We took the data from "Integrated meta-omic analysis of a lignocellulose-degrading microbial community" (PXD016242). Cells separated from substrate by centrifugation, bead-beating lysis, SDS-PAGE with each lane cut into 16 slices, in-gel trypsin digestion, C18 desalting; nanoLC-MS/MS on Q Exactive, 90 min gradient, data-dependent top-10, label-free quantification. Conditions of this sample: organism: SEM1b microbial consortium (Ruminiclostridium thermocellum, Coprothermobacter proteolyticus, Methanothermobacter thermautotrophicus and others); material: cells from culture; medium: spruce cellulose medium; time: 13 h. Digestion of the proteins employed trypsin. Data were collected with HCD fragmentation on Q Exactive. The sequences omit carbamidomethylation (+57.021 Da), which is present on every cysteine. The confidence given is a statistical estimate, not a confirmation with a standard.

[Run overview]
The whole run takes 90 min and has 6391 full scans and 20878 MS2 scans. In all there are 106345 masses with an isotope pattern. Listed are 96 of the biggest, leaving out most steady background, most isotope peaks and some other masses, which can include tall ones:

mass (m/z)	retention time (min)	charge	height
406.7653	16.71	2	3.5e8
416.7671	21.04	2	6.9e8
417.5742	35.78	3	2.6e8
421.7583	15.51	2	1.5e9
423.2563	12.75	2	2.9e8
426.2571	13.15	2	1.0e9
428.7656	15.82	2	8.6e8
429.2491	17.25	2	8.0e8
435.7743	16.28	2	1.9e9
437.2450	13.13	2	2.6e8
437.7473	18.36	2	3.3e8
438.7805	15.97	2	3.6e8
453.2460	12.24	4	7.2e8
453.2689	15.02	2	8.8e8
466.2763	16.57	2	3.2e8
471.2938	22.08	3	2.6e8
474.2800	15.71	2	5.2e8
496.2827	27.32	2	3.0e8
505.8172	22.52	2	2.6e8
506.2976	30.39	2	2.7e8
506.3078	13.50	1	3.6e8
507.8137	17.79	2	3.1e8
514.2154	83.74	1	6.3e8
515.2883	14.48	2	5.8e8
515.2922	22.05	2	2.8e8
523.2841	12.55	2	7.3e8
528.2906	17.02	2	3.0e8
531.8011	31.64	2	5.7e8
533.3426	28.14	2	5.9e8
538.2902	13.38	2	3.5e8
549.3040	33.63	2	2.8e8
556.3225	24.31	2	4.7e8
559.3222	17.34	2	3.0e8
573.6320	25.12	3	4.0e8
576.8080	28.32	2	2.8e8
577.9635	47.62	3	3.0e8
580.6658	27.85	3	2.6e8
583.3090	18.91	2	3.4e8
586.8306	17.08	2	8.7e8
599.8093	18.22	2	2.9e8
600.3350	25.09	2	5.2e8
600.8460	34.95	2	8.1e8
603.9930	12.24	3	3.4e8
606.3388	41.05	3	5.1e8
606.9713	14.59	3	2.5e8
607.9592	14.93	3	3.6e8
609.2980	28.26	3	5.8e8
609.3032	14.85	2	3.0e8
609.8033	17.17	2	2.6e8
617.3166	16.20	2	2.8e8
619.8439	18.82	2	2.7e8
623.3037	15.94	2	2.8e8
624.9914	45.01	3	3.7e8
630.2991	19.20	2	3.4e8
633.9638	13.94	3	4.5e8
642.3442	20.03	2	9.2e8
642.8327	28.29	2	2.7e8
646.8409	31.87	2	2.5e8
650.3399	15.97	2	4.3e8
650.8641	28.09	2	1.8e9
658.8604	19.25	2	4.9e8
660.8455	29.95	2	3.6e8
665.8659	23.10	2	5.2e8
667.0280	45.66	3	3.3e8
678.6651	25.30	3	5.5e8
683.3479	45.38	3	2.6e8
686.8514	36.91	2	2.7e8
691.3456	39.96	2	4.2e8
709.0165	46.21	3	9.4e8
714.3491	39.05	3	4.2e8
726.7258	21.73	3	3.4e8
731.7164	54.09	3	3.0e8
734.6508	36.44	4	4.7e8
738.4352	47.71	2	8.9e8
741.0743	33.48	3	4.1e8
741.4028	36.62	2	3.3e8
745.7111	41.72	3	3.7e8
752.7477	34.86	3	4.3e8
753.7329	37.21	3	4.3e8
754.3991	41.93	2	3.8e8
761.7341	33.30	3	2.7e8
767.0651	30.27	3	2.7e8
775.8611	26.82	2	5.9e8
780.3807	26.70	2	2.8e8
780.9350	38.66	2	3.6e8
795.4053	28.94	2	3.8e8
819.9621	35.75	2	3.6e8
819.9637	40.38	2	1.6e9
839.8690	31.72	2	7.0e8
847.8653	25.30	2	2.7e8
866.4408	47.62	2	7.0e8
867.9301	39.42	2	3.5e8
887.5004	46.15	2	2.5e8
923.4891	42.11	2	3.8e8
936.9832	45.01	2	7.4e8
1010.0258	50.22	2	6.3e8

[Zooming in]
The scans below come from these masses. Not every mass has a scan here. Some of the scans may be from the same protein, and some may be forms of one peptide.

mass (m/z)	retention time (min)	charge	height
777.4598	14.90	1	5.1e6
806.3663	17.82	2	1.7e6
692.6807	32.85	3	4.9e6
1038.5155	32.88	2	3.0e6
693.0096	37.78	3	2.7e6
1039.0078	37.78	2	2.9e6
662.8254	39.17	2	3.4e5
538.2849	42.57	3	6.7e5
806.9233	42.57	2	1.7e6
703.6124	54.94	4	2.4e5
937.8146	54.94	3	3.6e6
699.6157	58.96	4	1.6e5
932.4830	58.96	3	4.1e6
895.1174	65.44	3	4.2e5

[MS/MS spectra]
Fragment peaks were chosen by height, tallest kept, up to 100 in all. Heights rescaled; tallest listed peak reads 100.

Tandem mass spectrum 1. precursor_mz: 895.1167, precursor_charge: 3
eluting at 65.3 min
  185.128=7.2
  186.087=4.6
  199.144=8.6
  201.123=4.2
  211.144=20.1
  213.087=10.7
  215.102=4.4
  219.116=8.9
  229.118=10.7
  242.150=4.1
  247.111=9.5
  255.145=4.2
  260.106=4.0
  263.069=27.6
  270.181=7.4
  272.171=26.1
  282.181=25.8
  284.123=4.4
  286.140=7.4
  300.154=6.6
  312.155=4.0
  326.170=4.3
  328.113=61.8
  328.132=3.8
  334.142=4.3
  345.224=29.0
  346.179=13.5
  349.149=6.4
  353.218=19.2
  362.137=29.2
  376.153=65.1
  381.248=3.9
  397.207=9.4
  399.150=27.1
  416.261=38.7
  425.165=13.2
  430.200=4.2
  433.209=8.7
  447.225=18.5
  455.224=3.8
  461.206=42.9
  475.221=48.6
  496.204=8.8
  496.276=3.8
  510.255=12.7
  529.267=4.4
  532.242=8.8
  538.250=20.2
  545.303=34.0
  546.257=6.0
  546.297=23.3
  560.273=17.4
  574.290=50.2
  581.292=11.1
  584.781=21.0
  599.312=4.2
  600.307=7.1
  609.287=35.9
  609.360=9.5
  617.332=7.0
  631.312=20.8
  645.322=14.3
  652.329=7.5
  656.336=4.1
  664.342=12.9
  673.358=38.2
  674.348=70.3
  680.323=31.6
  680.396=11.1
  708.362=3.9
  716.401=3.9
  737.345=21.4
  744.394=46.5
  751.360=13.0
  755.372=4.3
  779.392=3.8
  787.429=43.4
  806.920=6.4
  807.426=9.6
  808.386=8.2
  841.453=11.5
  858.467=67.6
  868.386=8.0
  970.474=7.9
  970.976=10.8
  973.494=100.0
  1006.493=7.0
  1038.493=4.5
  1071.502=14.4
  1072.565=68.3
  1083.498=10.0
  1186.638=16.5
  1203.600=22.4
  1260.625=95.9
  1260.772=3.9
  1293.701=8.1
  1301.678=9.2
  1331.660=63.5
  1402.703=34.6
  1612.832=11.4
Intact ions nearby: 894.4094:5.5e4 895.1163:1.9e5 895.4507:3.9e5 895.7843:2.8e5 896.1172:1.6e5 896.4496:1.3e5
Possible peptides:
1. IDM[Oxidation]VVVAPDDPLAAGMVDALEEAGIR, probability 0.99
Source protein: Phosphoribosylamine--glycine ligase (purD, A3DEU8, Acetivibrio thermocellus)
Annotated peaks: y3 345.224 | y4 416.261 | y5 545.303 | y6 674.348 | y7 787.429 | y8 858.467 | y9 973.494 | y10 1072.565 | y11 1203.600 | y12 1260.625 | y13 1331.660 | y14 1402.703 | y16 1612.832 | y16++ 806.920 | y19++ 970.474 | b2 229.118 | b3 376.153 | b4 475.221 | b5 574.290 | b6 673.358 | b7 744.394 | b8 841.453 | b10 1071.502 | y6-H2O 656.336 | b3-CH4SO 312.155 | b6-CH4SO 609.360 | b7-CH4SO 680.396 | a2 201.123 | a4 447.225 | a5 546.297 | a7 716.401 | int. LA 185.128 | int. VV 199.144 | int. PL 211.144 | int. PD 213.087 | int. VD 215.102 | int. M[Oxidation]V-CO 219.116 | int. AGI 242.150 | int. M[Oxidation]V 247.111 | int. AGM 260.106 | int. DM[Oxidation] 263.069 | int. VVA 270.181 | int. PLA 282.181 | int. APD 284.123 | int. VDA 286.140 | int. DAL 300.154 | int. DPL 326.170 | int. PDD 328.113 | int. M[Oxidation]VV 346.179 | int. PLAA 353.218 | int. DM[Oxidation]V 362.137 | int. DPLA 397.207 | int. APDD 399.150 | int. PDDP 425.165 | int. DM[Oxidation]VV 461.206 | int. PDDPL 538.250 | int. PDDPLA 609.287 | y16++ iso1 807.426 | y19++ iso1 970.976

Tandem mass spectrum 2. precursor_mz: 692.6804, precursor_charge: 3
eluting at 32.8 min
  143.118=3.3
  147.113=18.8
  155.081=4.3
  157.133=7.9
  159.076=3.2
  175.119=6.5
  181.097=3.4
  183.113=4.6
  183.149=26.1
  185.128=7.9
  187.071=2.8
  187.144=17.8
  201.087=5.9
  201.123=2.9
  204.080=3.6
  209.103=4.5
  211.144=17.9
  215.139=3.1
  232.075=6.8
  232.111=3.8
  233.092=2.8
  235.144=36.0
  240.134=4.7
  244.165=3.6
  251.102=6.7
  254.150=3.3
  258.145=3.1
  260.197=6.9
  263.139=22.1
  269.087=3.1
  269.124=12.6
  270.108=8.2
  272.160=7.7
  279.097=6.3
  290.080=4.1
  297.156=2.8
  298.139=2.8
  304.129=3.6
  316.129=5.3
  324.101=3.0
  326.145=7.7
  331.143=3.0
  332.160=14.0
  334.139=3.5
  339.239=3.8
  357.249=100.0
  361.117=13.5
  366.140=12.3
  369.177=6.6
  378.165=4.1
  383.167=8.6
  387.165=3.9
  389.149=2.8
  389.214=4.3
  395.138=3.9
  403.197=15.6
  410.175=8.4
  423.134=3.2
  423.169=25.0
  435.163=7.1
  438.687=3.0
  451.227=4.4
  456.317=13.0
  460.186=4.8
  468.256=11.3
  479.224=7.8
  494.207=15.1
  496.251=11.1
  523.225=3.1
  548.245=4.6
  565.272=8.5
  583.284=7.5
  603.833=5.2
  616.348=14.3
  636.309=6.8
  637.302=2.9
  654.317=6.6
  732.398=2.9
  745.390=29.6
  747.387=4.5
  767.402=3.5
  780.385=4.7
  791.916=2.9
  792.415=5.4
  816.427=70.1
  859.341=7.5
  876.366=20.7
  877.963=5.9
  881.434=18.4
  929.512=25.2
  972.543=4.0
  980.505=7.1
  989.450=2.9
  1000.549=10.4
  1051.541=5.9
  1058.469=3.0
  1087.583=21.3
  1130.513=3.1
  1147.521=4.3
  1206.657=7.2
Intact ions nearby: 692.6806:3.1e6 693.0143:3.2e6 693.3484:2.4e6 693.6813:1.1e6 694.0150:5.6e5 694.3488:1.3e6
Possible peptides:
1. VYCAPGNGGISAIAECVPIK, probability 0.99
Source protein: Phosphoribosylamine--glycine ligase (purD, A3DEU8, Acetivibrio thermocellus)
Annotated peaks: y1 147.113 | y2 260.197 | y3 357.249 | y4 456.317 | y5 616.348 | y6 745.390 | y7 816.427 | y8 929.512 | y9 1000.549 | y10 1087.583 | y16++ 791.916 | b2 263.139 | b3 423.169 | b4 494.207 | b9 876.366 | b10 989.450 | b12 1147.521 | y3-H2O 339.239 | b9-NH3 859.341 | b11-H2O 1058.469 | a2 235.144 | int. PG 155.081 | int. AI-CO 157.133 | int. SA 159.076 | int. IS-H2O 183.113 | int. PI-CO 183.149 | int. AI 185.128 | int. AE 201.087 | int. IS 201.123 | int. CA-CO 204.080 | int. PI 211.144 | int. CA 232.075 | int. GIS-H2O 240.134 | int. ISA-H2O 254.150 | int. GIS 258.145 | int. PGN 269.124 | int. ISA 272.160 | int. EC 290.080 | int. YC 324.101 | int. PGNG 326.145 | int. AEC 361.117 | int. PGNGG 383.167 | int. ECV 389.149 | int. YCA 395.138 | int. AECV 460.186 | int. PGNGGI 496.251 | y16++ iso1 792.415

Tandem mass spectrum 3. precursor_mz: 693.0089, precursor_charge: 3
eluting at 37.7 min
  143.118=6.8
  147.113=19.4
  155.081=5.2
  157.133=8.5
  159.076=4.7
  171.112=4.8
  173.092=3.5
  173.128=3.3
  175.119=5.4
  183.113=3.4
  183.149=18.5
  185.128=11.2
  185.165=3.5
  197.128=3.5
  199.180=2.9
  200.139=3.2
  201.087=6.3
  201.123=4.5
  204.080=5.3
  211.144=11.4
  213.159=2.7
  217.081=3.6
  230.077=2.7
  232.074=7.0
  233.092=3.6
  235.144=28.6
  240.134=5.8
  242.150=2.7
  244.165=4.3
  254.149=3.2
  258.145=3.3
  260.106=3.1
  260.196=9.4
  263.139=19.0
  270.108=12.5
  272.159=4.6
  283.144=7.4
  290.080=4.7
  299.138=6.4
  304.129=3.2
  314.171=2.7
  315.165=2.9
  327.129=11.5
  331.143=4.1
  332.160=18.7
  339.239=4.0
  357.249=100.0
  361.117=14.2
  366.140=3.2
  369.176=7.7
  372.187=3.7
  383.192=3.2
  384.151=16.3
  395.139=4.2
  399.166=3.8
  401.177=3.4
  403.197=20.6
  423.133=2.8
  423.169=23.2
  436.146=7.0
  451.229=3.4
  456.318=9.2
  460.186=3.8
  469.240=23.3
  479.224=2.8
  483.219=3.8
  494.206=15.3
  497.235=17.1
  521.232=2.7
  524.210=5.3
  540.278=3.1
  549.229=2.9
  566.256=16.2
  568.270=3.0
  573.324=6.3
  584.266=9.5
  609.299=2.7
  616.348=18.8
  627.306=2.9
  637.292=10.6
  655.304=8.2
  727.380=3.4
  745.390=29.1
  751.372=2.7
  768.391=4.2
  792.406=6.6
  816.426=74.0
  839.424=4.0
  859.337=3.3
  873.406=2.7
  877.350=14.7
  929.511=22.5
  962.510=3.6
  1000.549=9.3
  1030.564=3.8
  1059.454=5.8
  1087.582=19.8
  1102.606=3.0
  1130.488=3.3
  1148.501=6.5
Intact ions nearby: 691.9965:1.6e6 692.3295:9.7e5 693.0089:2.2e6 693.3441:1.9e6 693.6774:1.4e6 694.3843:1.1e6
Against scan 2, the neutral mass is about 0.99 Da heavier. Recurring here: scan 2's y3, y4, y5, y6, y7, y8, y9 and y10. Shifted by that mass, divided by the ion's charge: scan 2's b9 to 877.350, b12 to 1148.501, y16++ to 792.406.
Possible peptides:
1. VYCAPGN[Deamidated]GGISAIAECVPIK, probability 0.95
Source protein: Phosphoribosylamine--glycine ligase (purD, A3DEU8, Acetivibrio thermocellus)
Annotated peaks: y1 147.113 | y2 260.196 | y3 357.249 | y4 456.318 | y5 616.348 | y6 745.390 | y7 816.426 | y8 929.511 | y9 1000.549 | y10 1087.582 | y16++ 792.406 | b2 263.139 | b3 423.169 | b4 494.206 | b9 877.350 | b12 1148.501 | y3-H2O 339.239 | y6-H2O 727.380 | b9-H2O 859.337 | b11-H2O 1059.454 | b12-H2O 1130.488 | a2 235.144 | int. GI-CO 143.118 | int. PG 155.081 | int. AI-CO 157.133 | int. SA 159.076 | int. GI 171.112 | int. AE-CO 173.092 | int. IS-CO 173.128 | int. IS-H2O 183.113 | int. PI-CO 183.149 | int. AI 185.128 | int. VP 197.128 | int. AE 201.087 | int. IS 201.123 | int. CA-CO 204.080 | int. PI 211.144 | int. GN[Deamidated]G 230.077 | int. CA 232.074 | int. GIS-H2O 240.134 | int. ISA-H2O 254.149 | int. GIS 258.145 | int. CV 260.106 | int. PGN[Deamidated] 270.108 | int. ISA 272.159 | int. EC 290.080 | int. IAE 314.171 | int. GGIS 315.165 | int. PGN[Deamidated]G 327.129 | int. AEC 361.117 | int. PGN[Deamidated]GG 384.151 | int. YCA 395.139 | int. AECV 460.186 | int. PGN[Deamidated]GGI 497.235

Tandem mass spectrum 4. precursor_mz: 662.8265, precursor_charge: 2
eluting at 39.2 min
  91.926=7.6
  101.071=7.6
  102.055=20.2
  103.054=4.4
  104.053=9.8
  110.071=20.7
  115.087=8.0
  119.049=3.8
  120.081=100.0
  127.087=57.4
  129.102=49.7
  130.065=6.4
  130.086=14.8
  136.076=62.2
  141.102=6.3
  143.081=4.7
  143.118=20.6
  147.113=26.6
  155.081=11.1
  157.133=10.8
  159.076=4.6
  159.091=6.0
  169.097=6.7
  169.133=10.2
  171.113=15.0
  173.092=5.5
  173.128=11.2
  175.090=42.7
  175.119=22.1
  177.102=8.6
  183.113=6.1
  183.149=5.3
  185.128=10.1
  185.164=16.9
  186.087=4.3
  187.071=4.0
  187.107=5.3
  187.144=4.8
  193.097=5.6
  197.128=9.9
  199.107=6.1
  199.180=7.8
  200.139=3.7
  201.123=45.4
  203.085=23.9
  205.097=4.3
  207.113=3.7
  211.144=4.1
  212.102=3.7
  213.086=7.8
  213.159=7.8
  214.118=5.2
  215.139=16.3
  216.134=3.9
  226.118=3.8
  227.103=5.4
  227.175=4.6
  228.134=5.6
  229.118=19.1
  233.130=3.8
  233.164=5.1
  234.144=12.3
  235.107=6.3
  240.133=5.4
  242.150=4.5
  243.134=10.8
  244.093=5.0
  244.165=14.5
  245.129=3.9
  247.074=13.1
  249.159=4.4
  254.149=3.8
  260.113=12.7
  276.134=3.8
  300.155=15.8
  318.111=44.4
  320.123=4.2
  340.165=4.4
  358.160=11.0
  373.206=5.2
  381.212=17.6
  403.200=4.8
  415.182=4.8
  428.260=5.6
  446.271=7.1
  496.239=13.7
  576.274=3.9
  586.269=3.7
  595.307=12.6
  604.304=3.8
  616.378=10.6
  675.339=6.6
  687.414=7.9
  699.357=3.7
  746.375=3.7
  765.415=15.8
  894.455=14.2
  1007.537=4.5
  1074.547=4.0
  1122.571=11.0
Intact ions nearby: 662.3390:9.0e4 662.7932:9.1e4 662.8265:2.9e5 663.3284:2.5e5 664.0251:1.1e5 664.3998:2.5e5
Possible peptides:
1. AMDIEGIVN[Deamidated]FSK, probability 0.99
Source protein: Phosphoribosylamine--glycine ligase (purD, A3DEU8, Acetivibrio thermocellus)
Annotated peaks: y1 147.113 | y2 234.144 | y3 381.212 | y4 496.239 | y5 595.307 | y7 765.415 | y8 894.455 | y9 1007.537 | y10 1122.571 | b2 203.085 | b3 318.111 | y1-H2O 129.102 | y1-NH3 130.086 | y2-H2O 216.134 | a2 175.090 | int. IEG 300.155 | int. DIE 358.160 | int. DIEG 415.182 | immonium E 102.055 | immonium M 104.053 | immonium F 120.081

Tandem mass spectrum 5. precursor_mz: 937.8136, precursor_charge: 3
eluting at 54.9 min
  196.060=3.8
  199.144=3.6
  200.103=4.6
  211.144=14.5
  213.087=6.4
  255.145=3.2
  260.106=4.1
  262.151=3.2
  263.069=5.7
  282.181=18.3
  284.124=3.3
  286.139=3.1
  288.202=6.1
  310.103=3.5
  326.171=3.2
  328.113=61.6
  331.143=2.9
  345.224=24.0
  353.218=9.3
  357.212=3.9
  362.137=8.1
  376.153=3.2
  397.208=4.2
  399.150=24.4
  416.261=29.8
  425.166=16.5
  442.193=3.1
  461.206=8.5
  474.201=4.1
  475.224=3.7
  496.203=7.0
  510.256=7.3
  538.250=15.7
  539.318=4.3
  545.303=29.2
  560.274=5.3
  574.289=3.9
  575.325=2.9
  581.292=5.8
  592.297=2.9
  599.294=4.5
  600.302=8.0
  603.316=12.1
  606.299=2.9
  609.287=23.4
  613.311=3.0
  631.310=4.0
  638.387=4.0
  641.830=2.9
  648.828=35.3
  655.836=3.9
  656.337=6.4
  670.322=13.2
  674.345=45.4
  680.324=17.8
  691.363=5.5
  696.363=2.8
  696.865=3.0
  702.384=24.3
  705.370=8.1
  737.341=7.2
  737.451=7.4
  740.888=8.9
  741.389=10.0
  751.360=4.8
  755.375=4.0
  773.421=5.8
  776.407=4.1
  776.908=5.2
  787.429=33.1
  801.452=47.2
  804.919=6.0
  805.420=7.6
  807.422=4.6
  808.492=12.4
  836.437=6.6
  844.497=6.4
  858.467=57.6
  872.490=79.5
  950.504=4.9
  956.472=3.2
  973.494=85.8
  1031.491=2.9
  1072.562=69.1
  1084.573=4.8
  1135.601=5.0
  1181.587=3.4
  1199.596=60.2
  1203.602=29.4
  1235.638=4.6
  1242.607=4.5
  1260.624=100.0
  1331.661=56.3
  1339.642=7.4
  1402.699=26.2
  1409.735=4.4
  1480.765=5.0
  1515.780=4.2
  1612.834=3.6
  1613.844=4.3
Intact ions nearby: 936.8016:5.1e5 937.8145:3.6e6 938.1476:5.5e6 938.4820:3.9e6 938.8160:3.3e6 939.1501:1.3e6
Compared with scan 1, the neutral mass is about 128.09 Da heavier. The peaks in common include that scan's y8, y9, y10, y11, y12, y13, y14 and y16. Moved by the same mass: scan 1's b2 to 357.212 (b3 here), b4 to 603.316 (b5 here), b5 to 702.384 (b6 here), b6 to 801.452 (b7 here), b7 to 872.490 (b8 here).
Possible peptides:
1. KIDM[Oxidation]VVVAPDDPLAAGMVDALEEAGIR, probability 0.99
Source protein: Phosphoribosylamine--glycine ligase (purD, A3DEU8, Acetivibrio thermocellus)
Annotated peaks: y2 288.202 | y3 345.224 | y4 416.261 | y5 545.303 | y6 674.345 | y7 787.429 | y8 858.467 | y9 973.494 | y10 1072.562 | y11 1203.602 | y12 1260.624 | y13 1331.661 | y14 1402.699 | y15 1515.780 | y16 1612.834 | b3 357.212 | b5 603.316 | b6 702.384 | b7 801.452 | b8 872.490 | b10 1084.573 | b11 1199.596 | b11++ 600.302 | b12++ 648.828 | b13 1409.735 | b13++ 705.370 | b14 1480.765 | b14++ 740.888 | b15++ 776.407 | b16++ 804.919 | y6-H2O 656.337 | y9-NH3 956.472 | y12-H2O 1242.607 | b5-CH4SO 539.318 | b6-CH4SO 638.387 | b7-CH4SO 737.451 | b8-CH4SO 808.492 | b11-CH4SO 1135.601 | b11-H2O 1181.587 | b13-H2O++ 696.363 | a5 575.325 | a8 844.497 | int. VV 199.144 | int. AAG 200.103 | int. PL 211.144 | int. PD 213.087 | int. AGM 260.106 | int. DM[Oxidation] 263.069 | int. PLA 282.181 | int. APD 284.124 | int. VDA 286.139 | int. DPL 326.171 | int. PDD 328.113 | int. AAGM 331.143 | int. PLAA 353.218 | int. DM[Oxidation]V 362.137 | int. IDM[Oxidation] 376.153 | int. DPLA 397.208 | int. APDD 399.150 | int. PDDP 425.166 | int. DM[Oxidation]VV 461.206 | int. IDM[Oxidation]V 475.224 | int. PDDPL 538.250 | int. PDDPLA 609.287 | b13-H2O++ iso1 696.865 | b14++ iso1 741.389 | b15++ iso1 776.908 | b16++ iso1 805.420 | y16 iso1 1613.844

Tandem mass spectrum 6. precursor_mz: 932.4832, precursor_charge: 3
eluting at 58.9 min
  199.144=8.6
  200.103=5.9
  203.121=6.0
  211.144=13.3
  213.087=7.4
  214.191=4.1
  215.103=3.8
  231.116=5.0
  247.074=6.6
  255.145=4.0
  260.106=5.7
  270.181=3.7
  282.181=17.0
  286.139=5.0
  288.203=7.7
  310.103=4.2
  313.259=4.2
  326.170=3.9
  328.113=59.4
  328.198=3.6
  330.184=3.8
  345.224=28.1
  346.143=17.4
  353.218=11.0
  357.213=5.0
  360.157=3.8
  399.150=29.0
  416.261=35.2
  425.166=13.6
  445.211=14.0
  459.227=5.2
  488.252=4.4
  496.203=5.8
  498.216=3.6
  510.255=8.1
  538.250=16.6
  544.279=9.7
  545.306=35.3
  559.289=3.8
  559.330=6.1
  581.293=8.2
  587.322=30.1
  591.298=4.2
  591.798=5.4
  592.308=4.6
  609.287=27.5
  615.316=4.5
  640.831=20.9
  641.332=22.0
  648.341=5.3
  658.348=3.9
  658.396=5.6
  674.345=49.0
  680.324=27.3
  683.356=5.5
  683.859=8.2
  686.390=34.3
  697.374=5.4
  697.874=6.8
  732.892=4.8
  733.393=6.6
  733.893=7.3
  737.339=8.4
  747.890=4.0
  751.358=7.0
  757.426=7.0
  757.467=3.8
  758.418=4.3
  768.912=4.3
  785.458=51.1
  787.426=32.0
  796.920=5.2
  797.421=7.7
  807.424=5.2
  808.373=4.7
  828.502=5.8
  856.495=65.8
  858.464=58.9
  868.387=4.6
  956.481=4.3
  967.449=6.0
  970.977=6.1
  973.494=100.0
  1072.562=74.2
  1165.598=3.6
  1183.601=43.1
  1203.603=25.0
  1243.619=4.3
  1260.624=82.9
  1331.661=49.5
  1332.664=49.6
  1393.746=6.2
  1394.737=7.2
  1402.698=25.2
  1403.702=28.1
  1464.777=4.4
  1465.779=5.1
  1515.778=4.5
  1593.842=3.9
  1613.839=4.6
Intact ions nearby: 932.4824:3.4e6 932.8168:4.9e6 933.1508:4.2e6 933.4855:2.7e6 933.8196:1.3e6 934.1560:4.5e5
Relative to scan 5, this peptide measures about 15.99 Da lighter. The peaks in common include that scan's y8, y9, y10, y11, y12, y13, y14 and y15. Moved by the same mass: scan 5's b5 to 587.322, b6 to 686.390, b7 to 785.458, b8 to 856.495, b11 to 1183.601.
Possible peptides:
1. KIDMVVVAPDDPLAAGMVDALEEAGIR, probability 0.99
Source protein: Phosphoribosylamine--glycine ligase (purD, A3DEU8, Acetivibrio thermocellus)
Annotated peaks: y2 288.203 | y3 345.224 | y4 416.261 | y5 545.306 | y6 674.345 | y7 787.426 | y8 858.464 | y9 973.494 | y10 1072.562 | y11 1203.603 | y12 1260.624 | y13 1331.661 | y14 1402.698 | y15 1515.778 | b3 357.213 | b4 488.252 | b5 587.322 | b6 686.390 | b7 785.458 | b8 856.495 | b11 1183.601 | b11++ 592.308 | b12++ 640.831 | b13 1393.746 | b13++ 697.374 | b14 1464.777 | b14++ 732.892 | b16++ 796.920 | y3-NH3 328.198 | b11-H2O 1165.598 | a2 214.191 | a5 559.330 | a6 658.396 | a7 757.467 | a8 828.502 | int. VV 199.144 | int. AAG 200.103 | int. MV-CO 203.121 | int. PL 211.144 | int. PD 213.087 | int. VD 215.103 | int. MV 231.116 | int. DM 247.074 | int. AGM 260.106 | int. VVA 270.181 | int. PLA 282.181 | int. VDA 286.139 | int. DPL 326.170 | int. PDD 328.113 | int. MVV 330.184 | int. DMV 346.143 | int. PLAA 353.218 | int. IDM 360.157 | int. APDD 399.150 | int. PDDP 425.166 | int. DMVV 445.211 | int. IDMV 459.227 | int. PDDPL 538.250 | int. PDDPLA 609.287 | b12++ iso1 641.332 | b13++ iso1 697.874 | b14++ iso1 733.393 | b14++ iso2 733.893 | b16++ iso1 797.421 | y13 iso1 1332.664 | b13 iso1 1394.737 | y14 iso1 1403.702 | b14 iso1 1465.779

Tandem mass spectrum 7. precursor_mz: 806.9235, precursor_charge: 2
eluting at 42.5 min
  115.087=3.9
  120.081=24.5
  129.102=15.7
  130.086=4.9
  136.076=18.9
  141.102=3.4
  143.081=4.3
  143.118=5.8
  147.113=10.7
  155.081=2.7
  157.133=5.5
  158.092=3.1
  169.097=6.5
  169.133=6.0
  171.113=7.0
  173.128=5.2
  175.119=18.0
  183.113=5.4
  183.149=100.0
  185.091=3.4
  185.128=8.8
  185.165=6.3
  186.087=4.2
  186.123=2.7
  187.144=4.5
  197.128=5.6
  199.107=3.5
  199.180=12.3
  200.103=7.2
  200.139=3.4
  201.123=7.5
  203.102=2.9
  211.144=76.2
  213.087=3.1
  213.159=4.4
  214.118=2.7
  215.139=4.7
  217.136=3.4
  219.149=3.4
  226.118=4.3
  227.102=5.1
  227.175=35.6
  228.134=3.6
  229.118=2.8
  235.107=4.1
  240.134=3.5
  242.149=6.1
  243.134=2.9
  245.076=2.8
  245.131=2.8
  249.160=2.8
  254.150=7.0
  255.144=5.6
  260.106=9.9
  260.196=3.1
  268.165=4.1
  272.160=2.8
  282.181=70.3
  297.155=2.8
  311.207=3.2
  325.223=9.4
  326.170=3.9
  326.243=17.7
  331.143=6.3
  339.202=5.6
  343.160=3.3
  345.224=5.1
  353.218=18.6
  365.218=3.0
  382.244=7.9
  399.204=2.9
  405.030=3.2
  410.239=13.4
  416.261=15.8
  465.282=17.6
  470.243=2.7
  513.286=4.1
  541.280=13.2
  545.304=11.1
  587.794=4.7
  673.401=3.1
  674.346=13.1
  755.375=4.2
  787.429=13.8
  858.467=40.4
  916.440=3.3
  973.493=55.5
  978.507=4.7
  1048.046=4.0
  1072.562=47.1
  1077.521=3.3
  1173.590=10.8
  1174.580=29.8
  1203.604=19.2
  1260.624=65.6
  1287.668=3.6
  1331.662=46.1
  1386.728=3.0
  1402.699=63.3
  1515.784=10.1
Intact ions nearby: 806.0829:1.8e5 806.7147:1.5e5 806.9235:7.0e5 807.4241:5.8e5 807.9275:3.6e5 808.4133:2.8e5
Relative to scan 6, the neutral mass is about 1182.60 Da lighter. Shared peaks include that scan's y8, y9, y10, y11, y12, y13, y14 and y15. Moved by the same mass: that scan's b13 to 211.144 (b2 here), b14 to 282.181 (b3 here).
Possible peptides:
1. PLAAGMVDALEEAGIR, probability 0.99
Source protein: Phosphoribosylamine--glycine ligase (purD, A3DEU8, Acetivibrio thermocellus)
Annotated peaks: y1 175.119 | y3 345.224 | y4 416.261 | y5 545.304 | y6 674.346 | y7 787.429 | y8 858.467 | y9 973.493 | y10 1072.562 | y11 1203.604 | y12 1260.624 | y13 1331.662 | y14 1402.699 | y15 1515.784 | b2 211.144 | b3 282.181 | b4 353.218 | b5 410.239 | b6 541.280 | b8 755.375 | y1-NH3 158.092 | a2 183.149 | a4 325.223 | a5 382.244 | a6 513.286 | int. AA-CO 115.087 | int. AA 143.081 | int. GI-CO 143.118 | int. LA-CO 157.133 | int. GI 171.113 | int. LA 185.128 | int. AAG 200.103 | int. LE-CO 215.139 | int. AGI 242.149 | int. LE 243.134 | int. AGM 260.106 | int. AAGM 331.143

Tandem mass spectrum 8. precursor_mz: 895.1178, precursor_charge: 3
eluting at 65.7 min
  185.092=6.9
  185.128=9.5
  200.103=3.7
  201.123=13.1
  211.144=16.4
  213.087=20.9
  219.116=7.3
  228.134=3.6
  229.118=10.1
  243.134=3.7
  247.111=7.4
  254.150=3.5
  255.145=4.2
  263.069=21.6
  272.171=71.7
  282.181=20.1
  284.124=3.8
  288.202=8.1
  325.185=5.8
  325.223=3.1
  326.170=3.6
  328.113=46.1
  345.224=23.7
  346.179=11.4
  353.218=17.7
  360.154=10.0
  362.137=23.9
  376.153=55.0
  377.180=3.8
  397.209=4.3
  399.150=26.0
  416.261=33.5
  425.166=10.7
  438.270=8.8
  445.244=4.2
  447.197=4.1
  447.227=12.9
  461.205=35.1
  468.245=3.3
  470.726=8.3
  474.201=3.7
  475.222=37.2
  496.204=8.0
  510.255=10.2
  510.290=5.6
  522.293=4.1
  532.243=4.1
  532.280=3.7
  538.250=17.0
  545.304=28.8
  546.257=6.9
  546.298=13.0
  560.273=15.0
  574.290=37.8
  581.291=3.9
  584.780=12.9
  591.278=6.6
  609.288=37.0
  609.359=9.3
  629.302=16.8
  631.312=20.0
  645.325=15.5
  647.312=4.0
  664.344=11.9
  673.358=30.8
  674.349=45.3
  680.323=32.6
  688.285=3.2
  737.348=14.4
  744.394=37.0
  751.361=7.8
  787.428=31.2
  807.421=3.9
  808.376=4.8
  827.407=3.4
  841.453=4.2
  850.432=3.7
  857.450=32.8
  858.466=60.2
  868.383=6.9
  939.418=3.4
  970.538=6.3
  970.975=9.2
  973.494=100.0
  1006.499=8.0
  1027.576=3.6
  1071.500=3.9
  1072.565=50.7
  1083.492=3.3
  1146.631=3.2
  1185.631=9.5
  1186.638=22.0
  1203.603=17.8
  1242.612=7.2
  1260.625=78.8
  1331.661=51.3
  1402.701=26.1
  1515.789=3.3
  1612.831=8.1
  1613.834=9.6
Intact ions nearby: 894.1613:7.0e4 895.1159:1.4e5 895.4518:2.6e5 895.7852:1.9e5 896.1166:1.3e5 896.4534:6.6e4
Same precursor as scan 1 and at about the same time. The peaks in common include scan 1's y8, y9, y10, y11, y12, y13, y14 and y16.
Possible peptides:
1. IDM[Oxidation]VVVAPDDPLAAGMVDALEEAGIR, probability 0.99
Source protein: Phosphoribosylamine--glycine ligase (purD, A3DEU8, Acetivibrio thermocellus)
Annotated peaks: y2 288.202 | y3 345.224 | y4 416.261 | y5 545.304 | y6 674.349 | y7 787.428 | y8 858.466 | y9 973.494 | y10 1072.565 | y11 1203.603 | y12 1260.625 | y13 1331.661 | y14 1402.701 | y15 1515.789 | y16 1612.831 | b2 229.118 | b3 376.153 | b4 475.222 | b5 574.290 | b6 673.358 | b7 744.394 | b8 841.453 | b10 1071.500 | y12-H2O 1242.612 | b5-CH4SO 510.290 | b6-CH4SO 609.359 | a2 201.123 | a4 447.227 | a5 546.298 | int. PD-CO 185.092 | int. LA 185.128 | int. AAG 200.103 | int. PL 211.144 | int. PD 213.087 | int. M[Oxidation]V-CO 219.116 | int. LE 243.134 | int. M[Oxidation]V 247.111 | int. DM[Oxidation] 263.069 | int. PLA 282.181 | int. APD 284.124 | int. DPL 326.170 | int. PDD 328.113 | int. M[Oxidation]VV 346.179 | int. PLAA 353.218 | int. DM[Oxidation]V 362.137 | int. DPLA 397.209 | int. APDD 399.150 | int. PDDP 425.166 | int. DM[Oxidation]VV 461.205 | int. PDDPL 538.250 | int. PDDPLA 609.288 | y16 iso1 1613.834

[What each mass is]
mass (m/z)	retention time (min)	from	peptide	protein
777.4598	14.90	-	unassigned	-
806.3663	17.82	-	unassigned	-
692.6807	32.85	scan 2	VYCAPGNGGISAIAECVPIK	purD
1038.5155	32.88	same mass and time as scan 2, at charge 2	VYCAPGNGGISAIAECVPIK	purD
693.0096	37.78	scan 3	VYCAPGN[Deamidated]GGISAIAECVPIK	purD
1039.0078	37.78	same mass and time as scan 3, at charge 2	VYCAPGN[Deamidated]GGISAIAECVPIK	purD
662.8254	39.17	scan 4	AMDIEGIVN[Deamidated]FSK	purD
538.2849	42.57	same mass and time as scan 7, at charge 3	PLAAGMVDALEEAGIR	purD
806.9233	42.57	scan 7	PLAAGMVDALEEAGIR	purD
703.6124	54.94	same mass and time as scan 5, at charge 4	KIDM[Oxidation]VVVAPDDPLAAGMVDALEEAGIR	purD
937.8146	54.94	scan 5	KIDM[Oxidation]VVVAPDDPLAAGMVDALEEAGIR	purD
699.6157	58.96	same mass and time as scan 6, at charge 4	KIDMVVVAPDDPLAAGMVDALEEAGIR	purD
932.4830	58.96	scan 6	KIDMVVVAPDDPLAAGMVDALEEAGIR	purD
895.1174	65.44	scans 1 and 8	IDM[Oxidation]VVVAPDDPLAAGMVDALEEAGIR	purD

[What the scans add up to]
- Scans 1, 2, 3, 4, 5, 6, 7 and 8: 5 peptides of Phosphoribosylamine--glycine ligase (purD, A3DEU8, Acetivibrio thermocellus). These scans cover residues 28-59 and 62-88 of its 419 residues.